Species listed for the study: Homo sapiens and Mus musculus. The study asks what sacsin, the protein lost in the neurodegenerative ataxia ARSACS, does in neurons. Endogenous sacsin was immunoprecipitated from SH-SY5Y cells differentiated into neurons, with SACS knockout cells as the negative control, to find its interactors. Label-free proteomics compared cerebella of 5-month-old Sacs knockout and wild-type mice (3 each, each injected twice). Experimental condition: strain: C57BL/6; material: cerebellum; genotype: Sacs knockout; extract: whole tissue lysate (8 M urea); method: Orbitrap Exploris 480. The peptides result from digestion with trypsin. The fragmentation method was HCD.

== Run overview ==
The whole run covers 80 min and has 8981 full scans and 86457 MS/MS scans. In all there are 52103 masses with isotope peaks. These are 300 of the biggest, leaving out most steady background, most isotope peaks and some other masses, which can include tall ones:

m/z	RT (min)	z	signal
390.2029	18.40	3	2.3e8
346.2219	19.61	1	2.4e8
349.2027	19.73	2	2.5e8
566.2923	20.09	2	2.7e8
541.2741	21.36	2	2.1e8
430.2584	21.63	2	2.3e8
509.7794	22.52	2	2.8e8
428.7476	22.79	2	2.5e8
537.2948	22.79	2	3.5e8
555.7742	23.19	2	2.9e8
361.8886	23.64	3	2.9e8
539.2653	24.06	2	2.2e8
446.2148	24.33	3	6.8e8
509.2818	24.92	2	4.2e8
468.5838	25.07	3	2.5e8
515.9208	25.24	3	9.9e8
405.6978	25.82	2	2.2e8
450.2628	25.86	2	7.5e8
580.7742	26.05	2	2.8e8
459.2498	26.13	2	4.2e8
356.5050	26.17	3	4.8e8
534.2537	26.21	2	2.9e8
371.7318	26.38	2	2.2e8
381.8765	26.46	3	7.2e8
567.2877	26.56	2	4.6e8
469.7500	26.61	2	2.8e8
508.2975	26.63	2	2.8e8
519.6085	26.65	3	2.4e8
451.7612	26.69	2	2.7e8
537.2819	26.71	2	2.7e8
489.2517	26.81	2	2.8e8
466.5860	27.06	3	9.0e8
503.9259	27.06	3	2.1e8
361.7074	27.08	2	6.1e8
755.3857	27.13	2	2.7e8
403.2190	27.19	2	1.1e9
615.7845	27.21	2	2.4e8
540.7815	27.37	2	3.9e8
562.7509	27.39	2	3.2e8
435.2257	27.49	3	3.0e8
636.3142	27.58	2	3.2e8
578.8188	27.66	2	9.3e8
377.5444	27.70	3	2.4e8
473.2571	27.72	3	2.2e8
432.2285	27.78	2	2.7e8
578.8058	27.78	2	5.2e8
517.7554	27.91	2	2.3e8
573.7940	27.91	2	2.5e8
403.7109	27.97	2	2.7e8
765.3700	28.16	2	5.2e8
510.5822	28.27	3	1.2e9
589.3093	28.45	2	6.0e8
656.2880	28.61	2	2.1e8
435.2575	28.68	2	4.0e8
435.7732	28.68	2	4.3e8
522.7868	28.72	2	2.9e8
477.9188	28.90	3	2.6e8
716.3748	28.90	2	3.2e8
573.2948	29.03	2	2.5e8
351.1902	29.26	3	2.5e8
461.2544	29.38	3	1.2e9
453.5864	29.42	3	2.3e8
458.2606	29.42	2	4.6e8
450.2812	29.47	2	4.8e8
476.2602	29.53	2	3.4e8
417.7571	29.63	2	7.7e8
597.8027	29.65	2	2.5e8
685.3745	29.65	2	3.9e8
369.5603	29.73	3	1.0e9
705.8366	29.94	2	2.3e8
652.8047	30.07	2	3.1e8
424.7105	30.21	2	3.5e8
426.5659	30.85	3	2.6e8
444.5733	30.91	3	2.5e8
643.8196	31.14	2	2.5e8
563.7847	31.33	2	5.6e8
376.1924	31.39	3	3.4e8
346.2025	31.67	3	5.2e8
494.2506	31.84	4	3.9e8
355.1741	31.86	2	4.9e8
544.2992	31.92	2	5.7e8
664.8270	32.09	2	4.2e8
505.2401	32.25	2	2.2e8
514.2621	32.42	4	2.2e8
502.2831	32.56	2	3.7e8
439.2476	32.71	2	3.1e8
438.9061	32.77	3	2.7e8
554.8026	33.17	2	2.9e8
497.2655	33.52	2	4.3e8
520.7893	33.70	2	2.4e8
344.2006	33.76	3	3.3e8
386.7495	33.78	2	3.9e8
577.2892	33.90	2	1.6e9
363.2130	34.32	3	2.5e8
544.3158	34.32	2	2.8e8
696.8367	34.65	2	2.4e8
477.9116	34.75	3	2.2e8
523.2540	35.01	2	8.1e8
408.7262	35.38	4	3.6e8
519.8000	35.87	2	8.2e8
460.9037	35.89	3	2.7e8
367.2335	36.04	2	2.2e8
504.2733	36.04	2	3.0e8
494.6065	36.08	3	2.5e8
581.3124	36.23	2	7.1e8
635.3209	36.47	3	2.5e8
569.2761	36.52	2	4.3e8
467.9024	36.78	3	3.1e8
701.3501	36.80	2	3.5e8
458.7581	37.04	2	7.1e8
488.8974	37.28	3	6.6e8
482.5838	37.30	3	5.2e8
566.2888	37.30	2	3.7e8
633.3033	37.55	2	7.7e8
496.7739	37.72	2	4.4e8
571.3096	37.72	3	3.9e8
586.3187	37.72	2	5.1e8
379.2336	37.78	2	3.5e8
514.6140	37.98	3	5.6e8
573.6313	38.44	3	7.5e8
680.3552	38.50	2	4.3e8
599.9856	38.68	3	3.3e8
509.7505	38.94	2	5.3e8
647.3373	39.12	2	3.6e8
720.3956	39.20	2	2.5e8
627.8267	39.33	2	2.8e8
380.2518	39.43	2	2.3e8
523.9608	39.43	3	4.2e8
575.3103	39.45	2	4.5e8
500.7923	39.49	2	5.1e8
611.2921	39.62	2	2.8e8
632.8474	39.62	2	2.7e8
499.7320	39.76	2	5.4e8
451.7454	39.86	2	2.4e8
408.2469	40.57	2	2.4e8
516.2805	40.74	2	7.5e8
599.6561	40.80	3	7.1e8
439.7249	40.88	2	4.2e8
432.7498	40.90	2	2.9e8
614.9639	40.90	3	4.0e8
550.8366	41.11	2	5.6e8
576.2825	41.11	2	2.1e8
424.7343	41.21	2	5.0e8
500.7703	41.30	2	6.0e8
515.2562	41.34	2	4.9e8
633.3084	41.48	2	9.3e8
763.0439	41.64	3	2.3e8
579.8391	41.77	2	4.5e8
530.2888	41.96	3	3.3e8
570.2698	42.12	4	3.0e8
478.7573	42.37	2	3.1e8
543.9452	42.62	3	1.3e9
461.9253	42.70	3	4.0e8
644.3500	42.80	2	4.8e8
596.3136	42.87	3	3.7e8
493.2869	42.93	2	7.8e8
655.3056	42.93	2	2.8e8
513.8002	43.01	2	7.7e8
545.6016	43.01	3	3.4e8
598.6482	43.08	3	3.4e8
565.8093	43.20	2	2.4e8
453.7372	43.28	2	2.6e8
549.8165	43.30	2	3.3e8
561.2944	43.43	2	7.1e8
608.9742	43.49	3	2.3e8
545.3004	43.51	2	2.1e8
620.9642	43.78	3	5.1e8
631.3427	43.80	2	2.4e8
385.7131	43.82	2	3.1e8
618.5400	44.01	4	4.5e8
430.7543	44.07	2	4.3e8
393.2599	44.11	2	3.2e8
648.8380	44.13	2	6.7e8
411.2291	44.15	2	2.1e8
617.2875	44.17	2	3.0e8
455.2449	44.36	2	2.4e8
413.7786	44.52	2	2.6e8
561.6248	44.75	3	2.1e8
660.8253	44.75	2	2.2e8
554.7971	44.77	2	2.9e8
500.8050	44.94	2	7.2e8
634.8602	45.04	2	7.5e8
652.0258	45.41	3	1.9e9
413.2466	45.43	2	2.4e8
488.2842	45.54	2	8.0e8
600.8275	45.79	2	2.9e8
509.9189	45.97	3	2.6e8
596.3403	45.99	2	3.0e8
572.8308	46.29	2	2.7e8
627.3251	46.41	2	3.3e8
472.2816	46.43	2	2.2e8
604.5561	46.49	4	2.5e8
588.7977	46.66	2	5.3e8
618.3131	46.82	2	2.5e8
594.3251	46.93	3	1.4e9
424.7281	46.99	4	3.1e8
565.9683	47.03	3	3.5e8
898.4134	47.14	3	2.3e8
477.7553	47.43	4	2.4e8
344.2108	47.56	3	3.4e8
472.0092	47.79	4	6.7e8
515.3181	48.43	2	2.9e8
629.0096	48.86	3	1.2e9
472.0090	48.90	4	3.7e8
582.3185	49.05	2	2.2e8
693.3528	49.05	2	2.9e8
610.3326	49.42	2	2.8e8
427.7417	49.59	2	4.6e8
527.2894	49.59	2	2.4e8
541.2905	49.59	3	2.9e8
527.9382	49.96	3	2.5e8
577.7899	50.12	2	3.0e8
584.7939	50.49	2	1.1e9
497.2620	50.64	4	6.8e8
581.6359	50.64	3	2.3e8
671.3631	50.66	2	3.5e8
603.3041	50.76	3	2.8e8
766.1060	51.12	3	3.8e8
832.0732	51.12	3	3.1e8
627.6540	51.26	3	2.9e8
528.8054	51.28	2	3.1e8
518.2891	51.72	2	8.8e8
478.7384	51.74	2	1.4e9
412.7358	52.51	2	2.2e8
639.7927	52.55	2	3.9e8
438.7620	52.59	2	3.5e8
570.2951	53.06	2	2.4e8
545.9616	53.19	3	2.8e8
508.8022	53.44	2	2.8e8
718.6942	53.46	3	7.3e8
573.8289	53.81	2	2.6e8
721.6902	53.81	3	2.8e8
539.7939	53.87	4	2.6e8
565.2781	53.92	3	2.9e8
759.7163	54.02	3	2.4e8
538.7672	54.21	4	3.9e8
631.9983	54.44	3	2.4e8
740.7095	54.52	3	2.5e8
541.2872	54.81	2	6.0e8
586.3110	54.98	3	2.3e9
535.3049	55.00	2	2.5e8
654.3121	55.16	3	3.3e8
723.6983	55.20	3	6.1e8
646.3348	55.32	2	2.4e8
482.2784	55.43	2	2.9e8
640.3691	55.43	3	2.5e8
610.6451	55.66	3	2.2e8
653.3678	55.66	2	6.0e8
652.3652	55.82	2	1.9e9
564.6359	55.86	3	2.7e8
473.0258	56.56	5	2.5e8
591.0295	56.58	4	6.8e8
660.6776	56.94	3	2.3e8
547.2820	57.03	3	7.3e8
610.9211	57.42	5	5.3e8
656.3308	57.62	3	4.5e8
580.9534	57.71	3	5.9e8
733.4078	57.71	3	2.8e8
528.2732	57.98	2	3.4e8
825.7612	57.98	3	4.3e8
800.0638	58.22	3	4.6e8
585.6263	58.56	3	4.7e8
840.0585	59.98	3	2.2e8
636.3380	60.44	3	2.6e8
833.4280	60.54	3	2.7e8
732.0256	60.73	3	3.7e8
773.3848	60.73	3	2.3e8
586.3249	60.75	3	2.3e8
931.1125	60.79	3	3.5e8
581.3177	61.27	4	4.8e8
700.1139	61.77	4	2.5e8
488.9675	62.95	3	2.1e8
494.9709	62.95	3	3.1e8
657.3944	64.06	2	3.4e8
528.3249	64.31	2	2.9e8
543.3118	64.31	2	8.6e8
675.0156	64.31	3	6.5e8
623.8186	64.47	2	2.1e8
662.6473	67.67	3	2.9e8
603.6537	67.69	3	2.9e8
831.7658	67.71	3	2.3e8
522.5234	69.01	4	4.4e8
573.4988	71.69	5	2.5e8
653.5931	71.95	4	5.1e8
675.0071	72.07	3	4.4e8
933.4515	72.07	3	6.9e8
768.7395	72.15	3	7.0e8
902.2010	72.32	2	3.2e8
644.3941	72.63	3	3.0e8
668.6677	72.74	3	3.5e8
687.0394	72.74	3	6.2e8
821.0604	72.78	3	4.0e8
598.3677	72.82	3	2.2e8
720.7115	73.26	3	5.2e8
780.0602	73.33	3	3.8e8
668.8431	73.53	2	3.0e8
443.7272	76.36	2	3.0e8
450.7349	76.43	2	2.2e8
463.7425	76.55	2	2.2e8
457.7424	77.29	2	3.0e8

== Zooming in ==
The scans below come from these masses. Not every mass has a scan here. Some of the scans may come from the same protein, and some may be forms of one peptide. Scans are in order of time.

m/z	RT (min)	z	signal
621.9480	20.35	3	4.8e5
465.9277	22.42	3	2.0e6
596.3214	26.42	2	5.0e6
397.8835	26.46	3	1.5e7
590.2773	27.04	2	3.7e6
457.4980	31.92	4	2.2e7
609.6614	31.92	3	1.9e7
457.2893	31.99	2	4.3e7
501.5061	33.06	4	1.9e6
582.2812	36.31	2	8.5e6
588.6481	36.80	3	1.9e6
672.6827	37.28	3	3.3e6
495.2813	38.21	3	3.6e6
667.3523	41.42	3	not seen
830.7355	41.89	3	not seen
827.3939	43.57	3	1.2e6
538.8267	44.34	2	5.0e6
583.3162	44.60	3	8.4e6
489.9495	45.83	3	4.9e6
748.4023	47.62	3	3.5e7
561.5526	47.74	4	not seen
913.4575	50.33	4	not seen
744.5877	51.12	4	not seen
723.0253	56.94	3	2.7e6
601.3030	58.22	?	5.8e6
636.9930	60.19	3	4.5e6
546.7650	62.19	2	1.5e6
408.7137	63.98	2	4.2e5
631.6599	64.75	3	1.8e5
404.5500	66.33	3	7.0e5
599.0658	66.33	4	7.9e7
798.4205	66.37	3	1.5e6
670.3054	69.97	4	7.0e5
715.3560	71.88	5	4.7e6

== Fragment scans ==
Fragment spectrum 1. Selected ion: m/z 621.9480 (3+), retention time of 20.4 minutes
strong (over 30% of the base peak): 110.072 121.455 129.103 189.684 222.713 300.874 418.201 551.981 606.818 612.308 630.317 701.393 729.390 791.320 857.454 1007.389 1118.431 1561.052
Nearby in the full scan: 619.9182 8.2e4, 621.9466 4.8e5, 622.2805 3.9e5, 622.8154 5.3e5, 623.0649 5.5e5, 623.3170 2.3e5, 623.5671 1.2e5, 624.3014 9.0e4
Explained peaks:
418.201 → y4
791.320 → y7
1007.389 → y9
630.317 → b6
729.390 → b7
857.454 → b8
1118.431 → y10-NH3
612.308 → b6-H2O
701.393 → a7
Leading candidate: RIADSSVQTDDEEGEGR
Reliability: fairly confident
From: Protein bassoon (Bsn, O88737)

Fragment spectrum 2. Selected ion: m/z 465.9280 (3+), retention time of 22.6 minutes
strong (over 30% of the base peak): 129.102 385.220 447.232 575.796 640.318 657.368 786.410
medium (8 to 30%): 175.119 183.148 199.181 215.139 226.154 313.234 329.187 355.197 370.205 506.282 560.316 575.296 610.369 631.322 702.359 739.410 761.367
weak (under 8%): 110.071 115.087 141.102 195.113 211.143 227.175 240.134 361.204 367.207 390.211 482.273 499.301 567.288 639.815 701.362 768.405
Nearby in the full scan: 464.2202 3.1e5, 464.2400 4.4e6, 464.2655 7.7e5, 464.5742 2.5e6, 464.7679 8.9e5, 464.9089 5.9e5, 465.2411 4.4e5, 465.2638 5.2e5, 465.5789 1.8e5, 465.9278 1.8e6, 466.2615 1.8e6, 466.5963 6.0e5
Explained peaks:
175.119 → y1
390.211 → y3
447.232 → y4
560.316 → y5
657.368 → y6
329.187 → y6++
786.410 → y7
506.282 → y9++
385.220 → b3
482.273 → b4
610.369 → b5
739.410 → b6
370.205 → b6++
768.405 → y7-H2O
367.207 → b3-H2O
361.204 → b6-H2O++
183.148 → int. PL-CO
211.143 → int. PL
226.154 → int. PK
355.197 → int. PKE
Leading candidate: RLDPKEPLGSQR
Reliability: confident
From: Protein bassoon (Bsn, O88737)

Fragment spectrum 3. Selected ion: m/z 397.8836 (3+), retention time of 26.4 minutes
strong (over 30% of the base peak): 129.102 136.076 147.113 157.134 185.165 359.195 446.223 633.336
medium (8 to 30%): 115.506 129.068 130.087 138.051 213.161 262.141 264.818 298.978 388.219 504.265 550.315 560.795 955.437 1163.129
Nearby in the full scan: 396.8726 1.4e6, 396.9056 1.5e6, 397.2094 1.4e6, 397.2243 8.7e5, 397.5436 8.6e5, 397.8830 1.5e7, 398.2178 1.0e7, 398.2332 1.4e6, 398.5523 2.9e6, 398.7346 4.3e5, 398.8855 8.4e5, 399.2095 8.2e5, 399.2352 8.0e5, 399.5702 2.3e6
Explained peaks:
147.113 → y1
262.141 → y2
359.195 → y3
446.223 → y4
504.265 → y8++
560.795 → y9++
633.336 → b5
129.102 → y1-H2O
130.087 → y1-NH3
157.134 → a2
136.076 → imm Y
Leading candidate: AIRYEISPDK
Reliability: confident
From: A-type potassium channel modulatory protein DPP6 (Dpp6, Q9Z218)

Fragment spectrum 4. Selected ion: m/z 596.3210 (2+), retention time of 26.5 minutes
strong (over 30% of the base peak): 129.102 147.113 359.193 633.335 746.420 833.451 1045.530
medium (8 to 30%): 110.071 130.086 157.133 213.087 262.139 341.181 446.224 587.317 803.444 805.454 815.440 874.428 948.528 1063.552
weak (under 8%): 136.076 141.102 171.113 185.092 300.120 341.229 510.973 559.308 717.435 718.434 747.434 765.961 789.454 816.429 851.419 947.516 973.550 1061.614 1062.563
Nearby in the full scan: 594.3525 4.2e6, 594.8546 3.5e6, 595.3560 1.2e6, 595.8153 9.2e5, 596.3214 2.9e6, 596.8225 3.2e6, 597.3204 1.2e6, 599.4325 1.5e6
Same neutral mass as scan 3, in a different charge state and at about the same time. Recurring here: scan 3's b5, y1, y2, y3 and y4.
Explained peaks:
147.113 → y1
262.139 → y2
359.193 → y3
446.224 → y4
559.308 → y5
851.419 → y7
341.229 → b3
633.335 → b5
746.420 → b6
833.451 → b7
1045.530 → b9
129.102 → y1-H2O
130.086 → y1-NH3
341.181 → y3-H2O
815.440 → b7-H2O
816.429 → b7-NH3
157.133 → a2
805.454 → a7
587.317 → prec-H2O++
185.092 → int. SP
213.087 → int. PD
300.120 → int. SPD
136.076 → imm Y
Leading candidate: AIRYEISPDK
Reliability: confident
From: A-type potassium channel modulatory protein DPP6 (Dpp6, Q9Z218)

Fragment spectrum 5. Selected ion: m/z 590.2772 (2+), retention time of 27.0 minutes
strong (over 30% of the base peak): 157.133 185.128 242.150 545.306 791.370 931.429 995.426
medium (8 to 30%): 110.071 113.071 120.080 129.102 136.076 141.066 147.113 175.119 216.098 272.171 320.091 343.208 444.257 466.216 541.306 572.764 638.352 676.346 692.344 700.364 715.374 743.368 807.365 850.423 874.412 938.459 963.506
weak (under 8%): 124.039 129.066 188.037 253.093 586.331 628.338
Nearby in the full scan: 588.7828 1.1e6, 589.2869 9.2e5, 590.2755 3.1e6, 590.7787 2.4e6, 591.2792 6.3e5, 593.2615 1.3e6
Explained peaks:
175.119 → y1
272.171 → y2
343.208 → y3
444.257 → y4
545.306 → y5
676.346 → y6
791.370 → y7
995.426 → y9
185.128 → b2
242.150 → b3
874.412 → y8-CH4SO
931.429 → y9-CH4SO
157.133 → a2
320.091 → int. GM[Oxidation]D
Leading candidate: ALGM[Oxidation]DMTTAPR
Reliability: tentative
Other possibilities: ALGMDM[Oxidation]TTAPR - doubtful
From: Protein bassoon (Bsn, O88737)

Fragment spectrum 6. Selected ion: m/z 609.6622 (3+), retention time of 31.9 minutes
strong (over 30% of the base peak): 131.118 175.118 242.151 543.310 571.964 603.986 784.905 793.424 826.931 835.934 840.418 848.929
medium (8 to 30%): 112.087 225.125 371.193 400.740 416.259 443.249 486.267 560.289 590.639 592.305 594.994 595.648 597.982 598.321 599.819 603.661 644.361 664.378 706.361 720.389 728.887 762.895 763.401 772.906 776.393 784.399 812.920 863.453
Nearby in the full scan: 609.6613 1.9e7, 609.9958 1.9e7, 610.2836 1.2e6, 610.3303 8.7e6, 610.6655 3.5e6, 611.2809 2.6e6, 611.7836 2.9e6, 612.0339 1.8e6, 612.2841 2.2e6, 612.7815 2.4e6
Explained peaks:
175.118 → y1
416.259 → y3
644.361 → y5
400.740 → y6++
543.310 → y8++
664.378 → y10++
728.887 → y11++
486.267 → y11+++
793.424 → y12++
571.964 → y13+++
242.151 → b2
371.193 → b3
592.305 → b9++
706.361 → b11++
762.895 → b12++
826.931 → b13++
720.389 → y11-NH3++
784.399 → y12-H2O++
784.905 → y12-NH3++
848.929 → y13-NH3++
225.125 → b2-NH3
603.661 → prec-H2O+++
603.986 → prec-NH3+++
112.087 → imm R-NH3
Leading candidate: LQEELERERVELQR
Reliability: confident
From: Protein bassoon (Bsn, O88737)

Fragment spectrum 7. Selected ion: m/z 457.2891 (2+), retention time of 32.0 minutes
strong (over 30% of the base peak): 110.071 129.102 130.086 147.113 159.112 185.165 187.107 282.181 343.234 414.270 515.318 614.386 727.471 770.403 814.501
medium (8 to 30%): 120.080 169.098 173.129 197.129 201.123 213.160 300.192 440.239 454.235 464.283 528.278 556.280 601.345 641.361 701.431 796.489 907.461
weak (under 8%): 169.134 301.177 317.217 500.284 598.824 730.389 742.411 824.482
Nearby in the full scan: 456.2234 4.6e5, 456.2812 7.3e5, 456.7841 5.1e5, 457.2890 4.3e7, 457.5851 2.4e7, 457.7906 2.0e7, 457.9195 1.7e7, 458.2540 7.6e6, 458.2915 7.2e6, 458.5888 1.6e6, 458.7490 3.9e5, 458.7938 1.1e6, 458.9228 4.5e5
Explained peaks:
147.113 → y1
343.234 → y3
414.270 → y4
515.318 → y5
614.386 → y6
727.471 → y7
814.501 → y8
187.107 → b2
300.192 → b3
129.102 → y1-H2O
130.086 → y1-NH3
796.489 → y8-H2O
169.098 → b2-H2O
282.181 → b3-H2O
159.112 → a2
169.134 → int. PV-CO
173.129 → int. SL-CO
185.165 → int. LV-CO
197.129 → int. PV
201.123 → int. SL
213.160 → int. LV
Leading candidate: VSLVTAPVK
Reliability: confident
From: Reticulon-1 (Rtn1, Q8K0T0)
Another precursor seems to contribute: IREEIEHFGIK/3 at m/z 457.59, with y3 317.217, y4 464.283, b4 528.278, y5 601.345, b5 641.361, y6 730.389, b6 770.403, b7 907.461

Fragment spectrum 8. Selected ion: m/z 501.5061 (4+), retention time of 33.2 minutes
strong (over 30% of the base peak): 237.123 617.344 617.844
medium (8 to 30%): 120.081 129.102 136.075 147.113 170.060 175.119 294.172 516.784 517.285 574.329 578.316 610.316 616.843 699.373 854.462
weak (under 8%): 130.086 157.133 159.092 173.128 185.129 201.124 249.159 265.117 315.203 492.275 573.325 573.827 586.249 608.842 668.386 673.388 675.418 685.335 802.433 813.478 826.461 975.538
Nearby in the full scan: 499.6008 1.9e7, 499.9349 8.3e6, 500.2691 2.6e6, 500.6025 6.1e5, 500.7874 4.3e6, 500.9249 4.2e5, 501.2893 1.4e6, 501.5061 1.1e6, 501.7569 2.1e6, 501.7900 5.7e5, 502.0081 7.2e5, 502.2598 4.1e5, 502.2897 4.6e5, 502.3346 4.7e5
Explained peaks:
147.113 → y1
675.418 → y6
975.538 → y8
610.316 → y10++
129.102 → y1-H2O
130.086 → y1-NH3
578.316 → y10-CH4SO++
249.159 → a2
120.081 → imm F
136.075 → imm Y
Leading candidate: IYSTAFTPM[Oxidation]YHAVTTRK
Reliability: fairly confident
From: Glutathione reductase, mitochondrial (Gsr, P47791)

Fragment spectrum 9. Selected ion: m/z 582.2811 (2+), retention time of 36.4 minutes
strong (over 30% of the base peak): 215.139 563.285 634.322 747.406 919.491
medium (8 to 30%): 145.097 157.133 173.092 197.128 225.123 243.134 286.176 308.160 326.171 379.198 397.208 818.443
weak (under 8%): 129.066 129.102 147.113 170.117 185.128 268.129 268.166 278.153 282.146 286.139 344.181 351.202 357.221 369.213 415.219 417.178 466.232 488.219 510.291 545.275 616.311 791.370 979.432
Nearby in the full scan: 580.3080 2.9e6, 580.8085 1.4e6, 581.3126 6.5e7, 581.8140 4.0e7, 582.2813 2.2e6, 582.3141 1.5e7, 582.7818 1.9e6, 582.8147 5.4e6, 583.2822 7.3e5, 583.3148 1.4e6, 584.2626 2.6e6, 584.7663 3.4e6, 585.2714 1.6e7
Explained peaks:
791.370 → y7
979.432 → y9
185.128 → b2
488.219 → b5
157.133 → a2
Leading candidate: ALGMDMTTAPR
Reliability: fairly confident
From: Protein bassoon (Bsn, O88737)
Another precursor seems to contribute: EITALAPSTMK/2 at m/z 581.31, with y1 147.113, b2 243.134, y2 278.153, b3 344.181, y3 379.198, b4 415.219, y4 466.232, y5 563.285, y6 634.322, y7 747.406, y8 818.443, y9 919.491

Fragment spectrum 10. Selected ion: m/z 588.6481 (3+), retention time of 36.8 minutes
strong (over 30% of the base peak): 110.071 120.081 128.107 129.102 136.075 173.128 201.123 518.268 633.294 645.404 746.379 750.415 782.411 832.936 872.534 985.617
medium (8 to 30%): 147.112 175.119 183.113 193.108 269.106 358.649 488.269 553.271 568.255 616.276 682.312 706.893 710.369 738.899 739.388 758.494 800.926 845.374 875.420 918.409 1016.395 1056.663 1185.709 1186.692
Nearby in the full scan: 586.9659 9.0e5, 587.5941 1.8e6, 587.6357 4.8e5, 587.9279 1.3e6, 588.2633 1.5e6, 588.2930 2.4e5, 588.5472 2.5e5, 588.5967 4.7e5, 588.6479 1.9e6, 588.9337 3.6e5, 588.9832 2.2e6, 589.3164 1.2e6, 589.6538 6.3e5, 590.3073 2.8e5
Explained peaks:
147.112 → y1
645.404 → y5
758.494 → y6
872.534 → y7
985.617 → y8
1056.663 → y9
1185.709 → y10
738.899 → y13++
782.411 → y14++
832.936 → y15++
201.123 → b2
129.102 → y1-H2O
706.893 → y13-CH4SO++
750.415 → y14-CH4SO++
183.113 → b2-H2O
173.128 → a2
Leading candidate: VTSGSM[Oxidation]EALNLTQLRK
Reliability: confident
From: Liprin-alpha 4 (Ppfia4, B8QI36)

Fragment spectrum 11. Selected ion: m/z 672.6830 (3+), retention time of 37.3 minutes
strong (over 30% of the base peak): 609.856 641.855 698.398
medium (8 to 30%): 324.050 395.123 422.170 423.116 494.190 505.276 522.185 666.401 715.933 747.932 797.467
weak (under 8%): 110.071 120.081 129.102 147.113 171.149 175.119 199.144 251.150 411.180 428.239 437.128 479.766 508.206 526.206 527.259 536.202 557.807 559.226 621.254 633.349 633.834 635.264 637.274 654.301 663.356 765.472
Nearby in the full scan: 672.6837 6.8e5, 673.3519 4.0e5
Explained peaks:
175.119 → y1
479.766 → y8++
557.807 → y10++
641.855 → y12++
698.398 → y13++
747.932 → y14++
797.467 → y15++
324.050 → b3
423.116 → b4
522.185 → b5
621.254 → b6
395.123 → a4
494.190 → a5
171.149 → int. VV-CO
199.144 → int. VV
Leading candidate: GC[Trioxidation]DVVVIPAGVPRKP[Oxidation]GMTR
Reliability: doubtful
Other possibilities: GC[Trioxidation]DVVVIPAGVPRKPGM[Oxidation]TR - doubtful
From: Malate dehydrogenase, mitochondrial (Mdh2, P08249), if the peptide is right

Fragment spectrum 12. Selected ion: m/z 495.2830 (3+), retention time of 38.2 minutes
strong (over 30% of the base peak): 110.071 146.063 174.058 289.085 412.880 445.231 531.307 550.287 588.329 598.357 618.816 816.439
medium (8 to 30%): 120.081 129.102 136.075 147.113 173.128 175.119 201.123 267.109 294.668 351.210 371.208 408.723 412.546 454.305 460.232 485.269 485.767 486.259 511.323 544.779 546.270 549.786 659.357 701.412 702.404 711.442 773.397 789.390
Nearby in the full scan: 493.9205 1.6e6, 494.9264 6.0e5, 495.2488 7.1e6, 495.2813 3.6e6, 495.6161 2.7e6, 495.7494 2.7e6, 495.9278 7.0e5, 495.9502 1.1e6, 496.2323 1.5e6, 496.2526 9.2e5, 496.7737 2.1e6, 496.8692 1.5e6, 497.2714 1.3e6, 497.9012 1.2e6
Explained peaks:
147.113 → y1
454.305 → y4
511.323 → y5
598.357 → y6
711.442 → y7
546.270 → b4
659.357 → b5
773.397 → b6
129.102 → y1-H2O
Leading candidate: LREM[Oxidation]LNISGPPLK
Reliability: fairly confident
From: Cytosol aminopeptidase (Lap3, Q9CPY7)

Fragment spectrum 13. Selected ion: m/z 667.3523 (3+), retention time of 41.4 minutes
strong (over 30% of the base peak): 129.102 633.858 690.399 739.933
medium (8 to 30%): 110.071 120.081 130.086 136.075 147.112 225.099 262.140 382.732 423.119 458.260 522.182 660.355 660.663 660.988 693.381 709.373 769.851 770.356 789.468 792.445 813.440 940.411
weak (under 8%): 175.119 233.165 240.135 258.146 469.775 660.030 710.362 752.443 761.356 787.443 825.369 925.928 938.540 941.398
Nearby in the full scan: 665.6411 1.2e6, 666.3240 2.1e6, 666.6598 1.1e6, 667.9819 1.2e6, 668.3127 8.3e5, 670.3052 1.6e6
Explained peaks:
175.119 → y1
633.858 → y12++
690.399 → y13++
739.933 → y14++
789.468 → y15++
423.119 → b4
522.182 → b5
Leading candidate: GC[Trioxidation]DVVVIPAGVPRKPGMTR
Reliability: doubtful
From: Malate dehydrogenase, mitochondrial (Mdh2, P08249), if the peptide is right

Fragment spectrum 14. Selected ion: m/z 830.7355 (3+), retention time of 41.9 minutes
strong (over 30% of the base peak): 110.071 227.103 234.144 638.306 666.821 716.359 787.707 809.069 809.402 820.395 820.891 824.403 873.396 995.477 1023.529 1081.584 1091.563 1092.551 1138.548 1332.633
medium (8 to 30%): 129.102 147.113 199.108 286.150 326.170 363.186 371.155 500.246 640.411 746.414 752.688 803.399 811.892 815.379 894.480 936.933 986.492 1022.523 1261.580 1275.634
Explained peaks:
147.113 → y1
234.144 → y2
363.186 → y3
500.246 → y4
286.150 → b2
986.492 → b8
1261.580 → b10
995.477 → b16++
129.102 → y1-H2O
936.933 → b15-H2O++
809.069 → prec-CH4SO+++
824.403 → prec-H2O+++
110.071 → imm H
809.402 → prec-CH4SO+++ 13C
Leading candidate: ERPTYPELM[Oxidation]QHPFFTVHESK selected as M+1
Reliability: fairly confident
From: Dual specificity mitogen-activated protein kinase kinase 6 (Map2k6, P70236)

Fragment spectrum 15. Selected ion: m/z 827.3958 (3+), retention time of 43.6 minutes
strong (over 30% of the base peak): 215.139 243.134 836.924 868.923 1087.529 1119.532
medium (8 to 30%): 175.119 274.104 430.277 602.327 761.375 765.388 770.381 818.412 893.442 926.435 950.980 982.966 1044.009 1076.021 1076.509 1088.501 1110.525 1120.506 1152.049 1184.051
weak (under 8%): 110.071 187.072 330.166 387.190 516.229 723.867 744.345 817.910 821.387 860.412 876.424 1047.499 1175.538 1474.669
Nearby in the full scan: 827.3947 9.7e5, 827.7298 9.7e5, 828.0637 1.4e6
Explained peaks:
175.119 → y1
430.277 → y4
602.327 → y6
765.388 → y7
893.442 → y8
868.923 → y16++
926.435 → y17++
982.966 → y18++
1047.499 → y19++
1076.021 → y20++
1119.532 → y21++
1184.051 → y22++
243.134 → b2
330.166 → b3
387.190 → b4
516.229 → b5
744.345 → b7
876.424 → y8-NH3
836.924 → y16-CH4SO++
860.412 → y16-NH3++
950.980 → y18-CH4SO++
1044.009 → y20-CH4SO++
1087.529 → y21-CH4SO++
1110.525 → y21-H2O++
1152.049 → y22-CH4SO++
1175.538 → y22-NH3++
215.139 → a2
821.387 → prec-H2O+++
187.072 → int. GE
274.104 → int. ESG
Leading candidate: IESGELDPERM[Oxidation]GSGIQYGDAALR
Reliability: confident
From: Ras-related protein Rab-4A (Rab4a, P56371)

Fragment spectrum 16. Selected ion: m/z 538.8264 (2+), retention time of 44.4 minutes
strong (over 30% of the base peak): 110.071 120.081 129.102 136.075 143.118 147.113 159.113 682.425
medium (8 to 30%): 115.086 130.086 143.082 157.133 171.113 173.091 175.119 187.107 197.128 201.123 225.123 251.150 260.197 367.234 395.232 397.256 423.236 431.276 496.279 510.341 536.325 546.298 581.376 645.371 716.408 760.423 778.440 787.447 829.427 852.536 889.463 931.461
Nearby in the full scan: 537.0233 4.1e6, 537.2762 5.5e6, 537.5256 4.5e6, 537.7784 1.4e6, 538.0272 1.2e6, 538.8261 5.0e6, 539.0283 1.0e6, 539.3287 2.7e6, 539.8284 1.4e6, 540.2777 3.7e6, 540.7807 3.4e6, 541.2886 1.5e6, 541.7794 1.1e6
Explained peaks:
147.113 → y1
260.197 → y2
397.256 → y3
510.341 → y4
581.376 → y5
682.425 → y6
852.536 → y8
225.123 → b2
395.232 → b4
496.279 → b5
129.102 → y1-H2O
130.086 → y1-NH3
197.128 → a2
367.234 → a4
423.236 → int. TALH
110.071 → imm H
Leading candidate: [Glu->pyro-Glu]-ELGITALHIK
Reliability: leaning
From: Small ribosomal subunit protein uS11 (Rps14, P62264), if the peptide is right

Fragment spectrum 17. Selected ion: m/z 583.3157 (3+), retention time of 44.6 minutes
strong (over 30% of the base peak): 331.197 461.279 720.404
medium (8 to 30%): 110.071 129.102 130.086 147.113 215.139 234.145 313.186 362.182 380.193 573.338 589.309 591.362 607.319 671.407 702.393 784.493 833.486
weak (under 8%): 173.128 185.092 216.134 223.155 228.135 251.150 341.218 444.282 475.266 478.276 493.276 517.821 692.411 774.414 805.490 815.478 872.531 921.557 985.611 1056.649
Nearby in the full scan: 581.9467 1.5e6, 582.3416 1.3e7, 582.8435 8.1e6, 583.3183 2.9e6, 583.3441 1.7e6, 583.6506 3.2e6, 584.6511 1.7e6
Compared with scan 10, the neutral mass is about 16.00 Da lighter. The peaks in common include that scan's y1, y7, y8 and y9. Shifted by that mass, divided by the ion's charge: scan 10's y14++ to 774.414.
Explained peaks:
147.113 → y1
872.531 → y7
985.611 → y8
1056.649 → y9
702.393 → y12++
774.414 → y14++
129.102 → y1-H2O
130.086 → y1-NH3
173.128 → a2
Leading candidate: VTSGSMEALNLTQLRK
Reliability: fairly confident
From: Liprin-alpha 4 (Ppfia4, B8QI36)
Another precursor seems to contribute: ELHINLIPSK/2 at m/z 582.34, with y2 234.145, y3 331.197, b3 380.193, y4 444.282, b4 493.276, b5 607.319, y6 671.407, b6 720.404, y7 784.493, b7 833.486, y8 921.557

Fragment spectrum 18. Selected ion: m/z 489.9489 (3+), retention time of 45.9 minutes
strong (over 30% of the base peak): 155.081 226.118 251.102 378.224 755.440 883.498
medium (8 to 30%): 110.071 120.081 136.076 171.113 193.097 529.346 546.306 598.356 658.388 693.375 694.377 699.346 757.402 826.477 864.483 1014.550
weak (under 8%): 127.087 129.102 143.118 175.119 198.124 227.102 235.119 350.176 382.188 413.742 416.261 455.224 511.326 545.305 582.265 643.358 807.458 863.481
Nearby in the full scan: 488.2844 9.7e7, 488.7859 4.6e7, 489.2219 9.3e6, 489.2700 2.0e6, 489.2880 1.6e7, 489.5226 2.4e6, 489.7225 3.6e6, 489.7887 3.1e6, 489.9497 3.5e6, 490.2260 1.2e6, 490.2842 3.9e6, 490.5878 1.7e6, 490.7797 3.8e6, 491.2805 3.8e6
Against scan 12, this peptide measures about 16.00 Da lighter. Shared peaks include scan 12's y5 and y6. Moved by the same mass: that scan's b5 to 643.358, b6 to 757.402.
Explained peaks:
511.326 → y5
598.356 → y6
643.358 → b5
757.402 → b6
1014.550 → b9
129.102 → y1-H2O
127.087 → b2-NH3++
Leading candidate: LREMLNISGPPLK
Reliability: fairly confident
From: Cytosol aminopeptidase (Lap3, Q9CPY7)

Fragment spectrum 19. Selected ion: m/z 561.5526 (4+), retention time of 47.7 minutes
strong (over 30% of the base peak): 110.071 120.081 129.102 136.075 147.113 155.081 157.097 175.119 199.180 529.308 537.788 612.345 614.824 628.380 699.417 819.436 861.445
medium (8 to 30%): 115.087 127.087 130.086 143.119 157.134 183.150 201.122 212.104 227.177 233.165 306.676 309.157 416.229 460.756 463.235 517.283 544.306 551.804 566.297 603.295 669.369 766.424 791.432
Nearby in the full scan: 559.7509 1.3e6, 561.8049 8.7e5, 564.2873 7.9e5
Explained peaks:
175.119 → y1
612.345 → y6
306.676 → y6++
669.369 → y7
766.424 → y8
460.756 → y10++
537.788 → y12++
566.297 → y13++
614.824 → y14++
819.436 → b10
115.087 → a2
212.104 → int. GPG
309.157 → int. PGPG
Leading candidate: AAGPPTPGLGPVPGPGPGPGPGSVPR
Reliability: fairly confident
From: Protein bassoon (Bsn, O88737)

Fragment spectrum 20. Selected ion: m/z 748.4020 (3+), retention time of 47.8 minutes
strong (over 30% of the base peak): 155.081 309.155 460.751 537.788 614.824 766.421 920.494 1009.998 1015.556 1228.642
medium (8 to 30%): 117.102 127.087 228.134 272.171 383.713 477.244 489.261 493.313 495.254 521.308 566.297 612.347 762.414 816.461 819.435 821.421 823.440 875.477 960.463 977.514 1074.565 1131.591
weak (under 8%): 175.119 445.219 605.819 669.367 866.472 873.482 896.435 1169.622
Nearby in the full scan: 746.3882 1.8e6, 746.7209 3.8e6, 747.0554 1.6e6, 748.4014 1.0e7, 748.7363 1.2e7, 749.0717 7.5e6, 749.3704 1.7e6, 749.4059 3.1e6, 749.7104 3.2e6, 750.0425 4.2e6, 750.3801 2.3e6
Same neutral mass as scan 19, at another charge and at about the same time. Shared peaks include that scan's y1, y6, y7, y8, y10++, y12++, y13++ and y14++.
Explained peaks:
175.119 → y1
272.171 → y2
612.347 → y6
669.367 → y7
766.421 → y8
383.713 → y8++
823.440 → y9
920.494 → y10
460.751 → y10++
977.514 → y11
489.261 → y11++
1074.565 → y12
537.788 → y12++
1131.591 → y13
566.297 → y13++
1228.642 → y14
614.824 → y14++
495.254 → b6
762.414 → b9
819.435 → b10
1015.556 → b12
1169.622 → b14
605.819 → y14-H2O++
477.244 → b6-H2O
127.087 → int. GP-CO
155.081 → int. GP
228.134 → int. GLG
309.155 → int. PGPG
521.308 → int. PGLGPV
Leading candidate: AAGPPTPGLGPVPGPGPGPGPGSVPR
Reliability: confident
From: Protein bassoon (Bsn, O88737)

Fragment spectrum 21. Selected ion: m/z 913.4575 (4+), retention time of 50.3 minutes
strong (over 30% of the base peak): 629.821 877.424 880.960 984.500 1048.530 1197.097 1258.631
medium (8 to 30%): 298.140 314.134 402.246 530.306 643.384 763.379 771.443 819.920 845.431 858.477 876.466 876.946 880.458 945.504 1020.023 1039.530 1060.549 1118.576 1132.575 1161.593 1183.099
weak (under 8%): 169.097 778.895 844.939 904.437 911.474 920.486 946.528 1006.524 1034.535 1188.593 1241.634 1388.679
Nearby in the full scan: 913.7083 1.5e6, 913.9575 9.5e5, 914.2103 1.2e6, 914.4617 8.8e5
Explained peaks:
402.246 → y4
530.306 → y5
643.384 → y6
771.443 → y8
858.477 → y9
945.504 → y10
1060.549 → y11
1161.593 → y12
1258.631 → y13
629.821 → y13++
946.528 → b8
763.379 → b13++
819.920 → b14++
876.466 → b15++
984.500 → b17++
1020.023 → b18++
1048.530 → b19++
1132.575 → b21++
1197.097 → b22++
1241.634 → y13-NH3
911.474 → b16-NH3++
1039.530 → b19-H2O++
1188.593 → b22-NH3++
1388.679 → b26-NH3++
169.097 → int. PA
298.140 → int. PAE
314.134 → int. PTD
Leading candidate: RRLPHNATTGYEELLSEAGPAEPTDSSGALQGGLR
Reliability: confident
From: Protein bassoon (Bsn, O88737)

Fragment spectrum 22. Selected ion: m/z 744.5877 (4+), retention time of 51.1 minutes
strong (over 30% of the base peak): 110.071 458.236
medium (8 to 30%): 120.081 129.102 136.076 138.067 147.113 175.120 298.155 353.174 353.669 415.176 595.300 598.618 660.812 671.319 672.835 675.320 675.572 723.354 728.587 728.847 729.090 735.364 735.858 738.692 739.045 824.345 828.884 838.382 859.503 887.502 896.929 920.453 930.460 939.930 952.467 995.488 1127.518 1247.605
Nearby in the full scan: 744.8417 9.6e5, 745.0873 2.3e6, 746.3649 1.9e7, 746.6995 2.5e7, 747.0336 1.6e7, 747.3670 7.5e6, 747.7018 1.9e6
Explained peaks:
175.120 → y1
458.236 → y4
595.300 → y5
298.155 → y5++
723.354 → y6
838.382 → y7
671.319 → y11++
896.929 → y14++
675.320 → y21++++
415.176 → b3
824.345 → b6
660.812 → b10++
353.174 → y6-H2O++
353.669 → y6-NH3++
939.930 → b14-NH3++
110.071 → imm H
120.081 → imm F
136.076 → imm Y
675.572 → y21++++ 13C
Leading candidate: NYHM[Oxidation]YVYPVHWQFNELDQHPADR
Reliability: fairly confident
From: SPARC-like protein 1 (Sparcl1, P70663)

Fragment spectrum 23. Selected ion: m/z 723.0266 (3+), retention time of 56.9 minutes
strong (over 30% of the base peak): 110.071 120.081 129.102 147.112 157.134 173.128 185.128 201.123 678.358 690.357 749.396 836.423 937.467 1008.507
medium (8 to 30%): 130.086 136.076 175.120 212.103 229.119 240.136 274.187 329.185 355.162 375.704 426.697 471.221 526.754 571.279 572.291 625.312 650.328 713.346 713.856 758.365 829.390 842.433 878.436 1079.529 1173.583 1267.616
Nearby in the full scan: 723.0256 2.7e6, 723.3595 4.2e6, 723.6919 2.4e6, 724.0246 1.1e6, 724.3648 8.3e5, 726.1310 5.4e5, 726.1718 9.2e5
Explained peaks:
147.112 → y1
240.136 → y4++
678.358 → y6
749.396 → y7
836.423 → y8
937.467 → y9
1008.507 → y10
1079.529 → y11
1267.616 → y13
201.123 → b2
329.185 → b3
758.365 → b8
829.390 → b9
129.102 → y1-H2O
130.086 → y1-NH3
625.312 → y13-H2O++
173.128 → a2
120.081 → imm F
Leading candidate: TVQTAAAN[Deamidated]AASTAATSAAQNAFK
Reliability: fairly confident
From: Secretory carrier-associated membrane protein 1 (Scamp1, Q8K021)

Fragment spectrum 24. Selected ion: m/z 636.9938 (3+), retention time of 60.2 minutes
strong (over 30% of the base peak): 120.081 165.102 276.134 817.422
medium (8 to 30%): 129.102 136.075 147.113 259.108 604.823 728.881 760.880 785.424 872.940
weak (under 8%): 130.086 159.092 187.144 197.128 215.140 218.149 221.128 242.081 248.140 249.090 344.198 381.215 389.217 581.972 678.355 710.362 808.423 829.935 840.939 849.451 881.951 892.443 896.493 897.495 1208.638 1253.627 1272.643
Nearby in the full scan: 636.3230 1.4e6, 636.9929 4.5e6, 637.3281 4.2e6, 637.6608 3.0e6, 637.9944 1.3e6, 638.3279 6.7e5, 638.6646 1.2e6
Explained peaks:
147.113 → y1
218.149 → y2
381.215 → y3
1272.643 → y10
710.362 → y11++
760.880 → y12++
817.422 → y13++
276.134 → b2
389.217 → b3
129.102 → y1-H2O
130.086 → y1-NH3
1208.638 → y10-CH4SO
678.355 → y11-CH4SO++
728.881 → y12-CH4SO++
785.424 → y13-CH4SO++
808.423 → y13-H2O++
259.108 → b2-NH3
248.140 → a2
187.144 → int. LT-CO
197.128 → int. LT-H2O
215.140 → int. LT
120.081 → imm F
136.075 → imm Y
Leading candidate: FQLTFPLRTNYM[Oxidation]YAK
Reliability: confident
From: Neuronal pentraxin-1 (Nptx1, Q62443)

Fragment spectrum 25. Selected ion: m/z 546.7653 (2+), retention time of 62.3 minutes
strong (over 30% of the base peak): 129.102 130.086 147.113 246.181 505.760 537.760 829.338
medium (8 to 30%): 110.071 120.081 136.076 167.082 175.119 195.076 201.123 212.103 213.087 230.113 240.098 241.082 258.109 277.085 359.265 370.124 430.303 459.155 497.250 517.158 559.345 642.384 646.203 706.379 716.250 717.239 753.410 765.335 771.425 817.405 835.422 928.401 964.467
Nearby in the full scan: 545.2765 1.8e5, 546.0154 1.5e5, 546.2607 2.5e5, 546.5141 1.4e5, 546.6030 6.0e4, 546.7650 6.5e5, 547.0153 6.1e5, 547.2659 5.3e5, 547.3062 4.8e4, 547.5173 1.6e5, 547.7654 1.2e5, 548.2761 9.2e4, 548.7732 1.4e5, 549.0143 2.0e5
Explained peaks:
147.113 → y1
246.181 → y2
359.265 → y3
430.303 → y4
559.345 → y5
706.379 → y6
835.422 → y7
964.467 → y8
258.109 → b2
129.102 → y1-H2O
130.086 → y1-NH3
642.384 → y6-CH4SO
771.425 → y7-CH4SO
817.405 → y7-H2O
240.098 → b2-H2O
241.082 → b2-NH3
370.124 → b3-NH3
517.158 → b4-NH3
646.203 → b5-NH3
716.250 → b6-H2O
717.239 → b6-NH3
829.338 → b7-H2O
928.401 → b8-H2O
230.113 → a2
537.760 → prec-H2O++
277.085 → int. EM[Oxidation]
Leading candidate: QEEM[Oxidation]EALVK
Reliability: confident
From: Dihydropyrimidinase-related protein 2 (Dpysl2, O08553)

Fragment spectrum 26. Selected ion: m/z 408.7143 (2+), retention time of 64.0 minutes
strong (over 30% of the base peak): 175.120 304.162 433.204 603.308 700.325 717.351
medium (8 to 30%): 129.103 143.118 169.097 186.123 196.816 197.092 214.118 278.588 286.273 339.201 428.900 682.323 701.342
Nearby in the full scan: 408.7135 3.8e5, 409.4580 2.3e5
Explained peaks: none made
Leading candidate: unidentified

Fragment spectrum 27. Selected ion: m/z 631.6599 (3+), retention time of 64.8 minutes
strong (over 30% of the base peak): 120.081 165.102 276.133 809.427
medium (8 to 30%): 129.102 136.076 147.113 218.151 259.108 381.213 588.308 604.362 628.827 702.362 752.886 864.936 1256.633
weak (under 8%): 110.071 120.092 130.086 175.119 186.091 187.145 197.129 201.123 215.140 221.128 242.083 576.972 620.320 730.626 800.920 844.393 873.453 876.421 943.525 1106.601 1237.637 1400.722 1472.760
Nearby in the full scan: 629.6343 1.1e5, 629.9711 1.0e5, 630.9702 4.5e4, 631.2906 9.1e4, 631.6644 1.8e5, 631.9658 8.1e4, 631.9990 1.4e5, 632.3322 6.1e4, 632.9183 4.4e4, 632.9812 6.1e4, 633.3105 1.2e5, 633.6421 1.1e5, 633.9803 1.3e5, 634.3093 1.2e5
Relative to scan 24, this peptide measures about 16.00 Da lighter. The peaks in common include that scan's b2, y1, y2 and y3. Moved by the same mass, divided by the ion's charge: scan 24's y10 to 1256.633, y11++ to 702.362, y12++ to 752.886, y13++ to 809.427.
Explained peaks:
147.113 → y1
218.151 → y2
381.213 → y3
1256.633 → y10
628.827 → y10++
702.362 → y11++
752.886 → y12++
809.427 → y13++
873.453 → y14++
276.133 → b2
129.102 → y1-H2O
130.086 → y1-NH3
201.123 → y2-NH3
620.320 → y10-NH3++
800.920 → y13-NH3++
259.108 → b2-NH3
864.936 → b14-H2O++
187.145 → int. LT-CO
197.129 → int. LT-H2O
215.140 → int. LT
120.081 → imm F
136.076 → imm Y
Leading candidate: FQLTFPLRTNYMYAK
Reliability: confident
From: Neuronal pentraxin-1 (Nptx1, Q62443)

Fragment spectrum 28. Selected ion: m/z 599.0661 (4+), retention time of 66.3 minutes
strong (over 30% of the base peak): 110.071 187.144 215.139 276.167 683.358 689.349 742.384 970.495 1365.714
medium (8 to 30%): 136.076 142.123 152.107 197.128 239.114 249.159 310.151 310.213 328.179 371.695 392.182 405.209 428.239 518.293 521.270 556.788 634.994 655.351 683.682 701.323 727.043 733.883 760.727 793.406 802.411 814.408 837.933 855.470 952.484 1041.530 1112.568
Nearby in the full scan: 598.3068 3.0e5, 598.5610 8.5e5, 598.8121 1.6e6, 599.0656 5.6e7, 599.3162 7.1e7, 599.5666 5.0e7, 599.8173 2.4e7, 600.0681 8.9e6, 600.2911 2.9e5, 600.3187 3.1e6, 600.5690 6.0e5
Explained peaks:
276.167 → y2
405.209 → y3
518.293 → y4
655.351 → y5
328.179 → y5++
742.384 → y6
371.695 → y6++
855.470 → y7
428.239 → y7++
970.495 → y8
1041.530 → y9
521.270 → y9++
1112.568 → y10
556.788 → y10++
1365.714 → y13
683.358 → y13++
733.883 → y14++
802.411 → y15++
837.933 → y16++
634.994 → y18+++
689.349 → y19+++
727.043 → y20+++
760.727 → y21+++
215.139 → b2
952.484 → y8-H2O
793.406 → y15-H2O++
197.128 → b2-H2O
310.213 → b3-H2O
187.144 → a2
239.114 → int. HT
310.151 → int. AHT
392.182 → int. LYD
110.071 → imm H
136.076 → imm Y
Leading candidate: LTLYDIAHTPGVAADLSHIETR
Reliability: confident
From: Malate dehydrogenase, mitochondrial (Mdh2, P08249)

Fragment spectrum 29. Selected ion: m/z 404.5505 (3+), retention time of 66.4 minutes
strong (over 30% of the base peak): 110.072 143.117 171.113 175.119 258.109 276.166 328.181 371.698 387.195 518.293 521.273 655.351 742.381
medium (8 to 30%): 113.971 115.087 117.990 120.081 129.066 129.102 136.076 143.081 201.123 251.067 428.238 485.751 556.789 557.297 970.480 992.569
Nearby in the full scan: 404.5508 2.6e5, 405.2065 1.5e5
Relative to scan 28, the neutral mass is about 1181.61 Da lighter. The two peak together, so the shorter may have broken off the longer in the ion source. Recurring here: that scan's y4, y5, y5++, y6, y6++, y7++, y9++ and y10++.
Explained peaks:
175.119 → y1
276.166 → y2
518.293 → y4
655.351 → y5
328.181 → y5++
742.381 → y6
371.698 → y6++
428.238 → y7++
485.751 → y8++
521.273 → y9++
556.789 → y10++
171.113 → b2
557.297 → b6
387.195 → y3-H2O
143.117 → a2
115.087 → int. AA-CO
143.081 → int. AA
201.123 → int. LS
258.109 → int. AAD
110.072 → imm H
Leading candidate: VAADLSHIETR
Reliability: confident
From: Malate dehydrogenase, mitochondrial (Mdh2, P08249)

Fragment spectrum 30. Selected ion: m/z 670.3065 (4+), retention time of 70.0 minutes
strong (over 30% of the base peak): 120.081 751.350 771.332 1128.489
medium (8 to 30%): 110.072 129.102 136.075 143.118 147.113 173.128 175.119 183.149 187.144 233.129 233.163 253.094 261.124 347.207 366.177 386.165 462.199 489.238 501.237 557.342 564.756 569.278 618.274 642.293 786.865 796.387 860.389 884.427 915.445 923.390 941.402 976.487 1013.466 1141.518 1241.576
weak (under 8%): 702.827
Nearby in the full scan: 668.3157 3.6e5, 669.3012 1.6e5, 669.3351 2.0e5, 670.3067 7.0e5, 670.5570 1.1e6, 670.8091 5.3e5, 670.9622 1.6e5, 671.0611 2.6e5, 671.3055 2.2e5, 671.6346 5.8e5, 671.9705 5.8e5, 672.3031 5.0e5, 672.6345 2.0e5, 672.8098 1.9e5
Explained peaks:
175.119 → y1
569.278 → y4
884.427 → y7
1013.466 → y8
1128.489 → y9
564.756 → y9++
1241.576 → y10
702.827 → y11++
751.350 → y12++
501.237 → y12+++
786.865 → y13++
860.389 → y14++
253.094 → b2
366.177 → b3
642.293 → b5
771.332 → b6
386.165 → b6++
941.402 → b8-H2O
233.129 → int. PY-CO
261.124 → int. PY
489.238 → int. PYID
618.274 → int. PYIDE
110.072 → imm H
120.081 → imm F
136.075 → imm Y
Leading candidate: DHLFEESTFAPYIDELSDEQHR
Reliability: confident
From: Reticulon-1 (Rtn1, Q8K0T0)

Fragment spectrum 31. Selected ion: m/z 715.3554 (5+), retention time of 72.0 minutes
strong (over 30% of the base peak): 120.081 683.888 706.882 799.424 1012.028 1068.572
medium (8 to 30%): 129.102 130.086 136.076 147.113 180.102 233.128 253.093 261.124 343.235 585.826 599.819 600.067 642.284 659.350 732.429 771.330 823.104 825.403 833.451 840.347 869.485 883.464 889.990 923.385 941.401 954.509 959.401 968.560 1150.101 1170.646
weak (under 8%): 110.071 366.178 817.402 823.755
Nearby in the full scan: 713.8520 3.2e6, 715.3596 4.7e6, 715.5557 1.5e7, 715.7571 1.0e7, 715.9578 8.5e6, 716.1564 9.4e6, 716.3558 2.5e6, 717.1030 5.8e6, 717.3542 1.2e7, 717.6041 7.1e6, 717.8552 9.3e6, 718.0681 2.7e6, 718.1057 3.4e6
Against scan 30, the neutral mass is about 894.54 Da heavier. Recurring here: that scan's b2, b3, b5 and b6. Shifted by that mass, divided by the ion's charge: scan 30's y9++ to 1012.028 (y18++ here), y11++ to 1150.101 (y20++ here), y12+++ to 799.424 (y21+++ here).
Explained peaks:
147.113 → y1
343.235 → y3
732.429 → y13++
833.451 → y15++
889.990 → y16++
954.509 → y17++
1012.028 → y18++
1068.572 → y19++
1150.101 → y20++
799.424 → y21+++
823.104 → y22+++
253.093 → b2
366.178 → b3
642.284 → b5
771.330 → b6
959.401 → b8
129.102 → y1-H2O
130.086 → y1-NH3
840.347 → b7-H2O
941.401 → b8-H2O
233.128 → int. PY-CO
261.124 → int. PY
110.071 → imm H
120.081 → imm F
136.076 → imm Y
Leading candidate: DHLFEESTFAPYIDELSDEQHRVSLVTAPVK
Reliability: confident
From: Reticulon-1 (Rtn1, Q8K0T0)

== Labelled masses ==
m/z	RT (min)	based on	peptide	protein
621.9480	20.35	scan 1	RIADSSVQTDDEEGEGR	Bsn
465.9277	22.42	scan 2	RLDPKEPLGSQR	Bsn
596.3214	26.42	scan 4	AIRYEISPDK	Dpp6
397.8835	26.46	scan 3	AIRYEISPDK	Dpp6
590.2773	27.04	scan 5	ALGM[Oxidation]DMTTAPR (site uncertain)	Bsn
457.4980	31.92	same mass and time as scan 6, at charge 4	LQEELERERVELQR	Bsn
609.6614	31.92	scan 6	LQEELERERVELQR	Bsn
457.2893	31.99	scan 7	VSLVTAPVK	Rtn1
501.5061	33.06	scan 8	IYSTAFTPM[Oxidation]YHAVTTRK	Gsr
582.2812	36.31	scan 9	ALGMDMTTAPR	Bsn
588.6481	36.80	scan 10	VTSGSM[Oxidation]EALNLTQLRK	Ppfia4
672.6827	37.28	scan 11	GC[Trioxidation]DVVVIPAGVPRKP[Oxidation]GMTR (only a guess)	Mdh2, if the peptide is right
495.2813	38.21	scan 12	LREM[Oxidation]LNISGPPLK	Lap3
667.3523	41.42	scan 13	GC[Trioxidation]DVVVIPAGVPRKPGMTR (only a guess)	Mdh2, if the peptide is right
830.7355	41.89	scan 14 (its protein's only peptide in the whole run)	ERPTYPELM[Oxidation]QHPFFTVHESK selected as M+1	Map2k6 (rests on one peptide)
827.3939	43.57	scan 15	IESGELDPERM[Oxidation]GSGIQYGDAALR	Rab4a
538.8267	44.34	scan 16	[Glu->pyro-Glu]-ELGITALHIK (uncertain)	Rps14, if the peptide is right
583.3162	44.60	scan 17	VTSGSMEALNLTQLRK	Ppfia4
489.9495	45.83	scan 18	LREMLNISGPPLK	Lap3
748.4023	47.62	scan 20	AAGPPTPGLGPVPGPGPGPGPGSVPR	Bsn
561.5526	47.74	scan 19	AAGPPTPGLGPVPGPGPGPGPGSVPR	Bsn
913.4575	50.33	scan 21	RRLPHNATTGYEELLSEAGPAEPTDSSGALQGGLR	Bsn
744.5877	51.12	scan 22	NYHM[Oxidation]YVYPVHWQFNELDQHPADR	Sparcl1
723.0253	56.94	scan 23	TVQTAAAN[Deamidated]AASTAATSAAQNAFK	Scamp1
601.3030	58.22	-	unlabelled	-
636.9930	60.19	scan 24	FQLTFPLRTNYM[Oxidation]YAK	Nptx1
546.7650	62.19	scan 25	QEEM[Oxidation]EALVK	Dpysl2
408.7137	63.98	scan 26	unlabelled	-
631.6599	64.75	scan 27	FQLTFPLRTNYMYAK	Nptx1
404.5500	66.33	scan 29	VAADLSHIETR	Mdh2
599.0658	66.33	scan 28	LTLYDIAHTPGVAADLSHIETR	Mdh2
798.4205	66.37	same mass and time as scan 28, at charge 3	LTLYDIAHTPGVAADLSHIETR	Mdh2
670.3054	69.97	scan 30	DHLFEESTFAPYIDELSDEQHR	Rtn1
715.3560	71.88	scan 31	DHLFEESTFAPYIDELSDEQHRVSLVTAPVK	Rtn1

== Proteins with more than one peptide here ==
- Scans 1, 2, 5, 6, 9, 19, 20 and 21: 6 peptides of Protein bassoon (Bsn, O88737). These scans cover residues 50-87, 222-232, 905-939, 2398-2411 and 2587-2603 of its 3942 residues.
- Scans 7, 30 and 31: 3 peptides of Reticulon-1 (Rtn1, Q8K0T0). These scans cover residues 252-282 of its 780 residues.
- Scans 28 and 29: 2 peptides of Malate dehydrogenase, mitochondrial (Mdh2, P08249). These scans cover residues 53-74 of its 338 residues. Scans 11 and 13 may belong here too.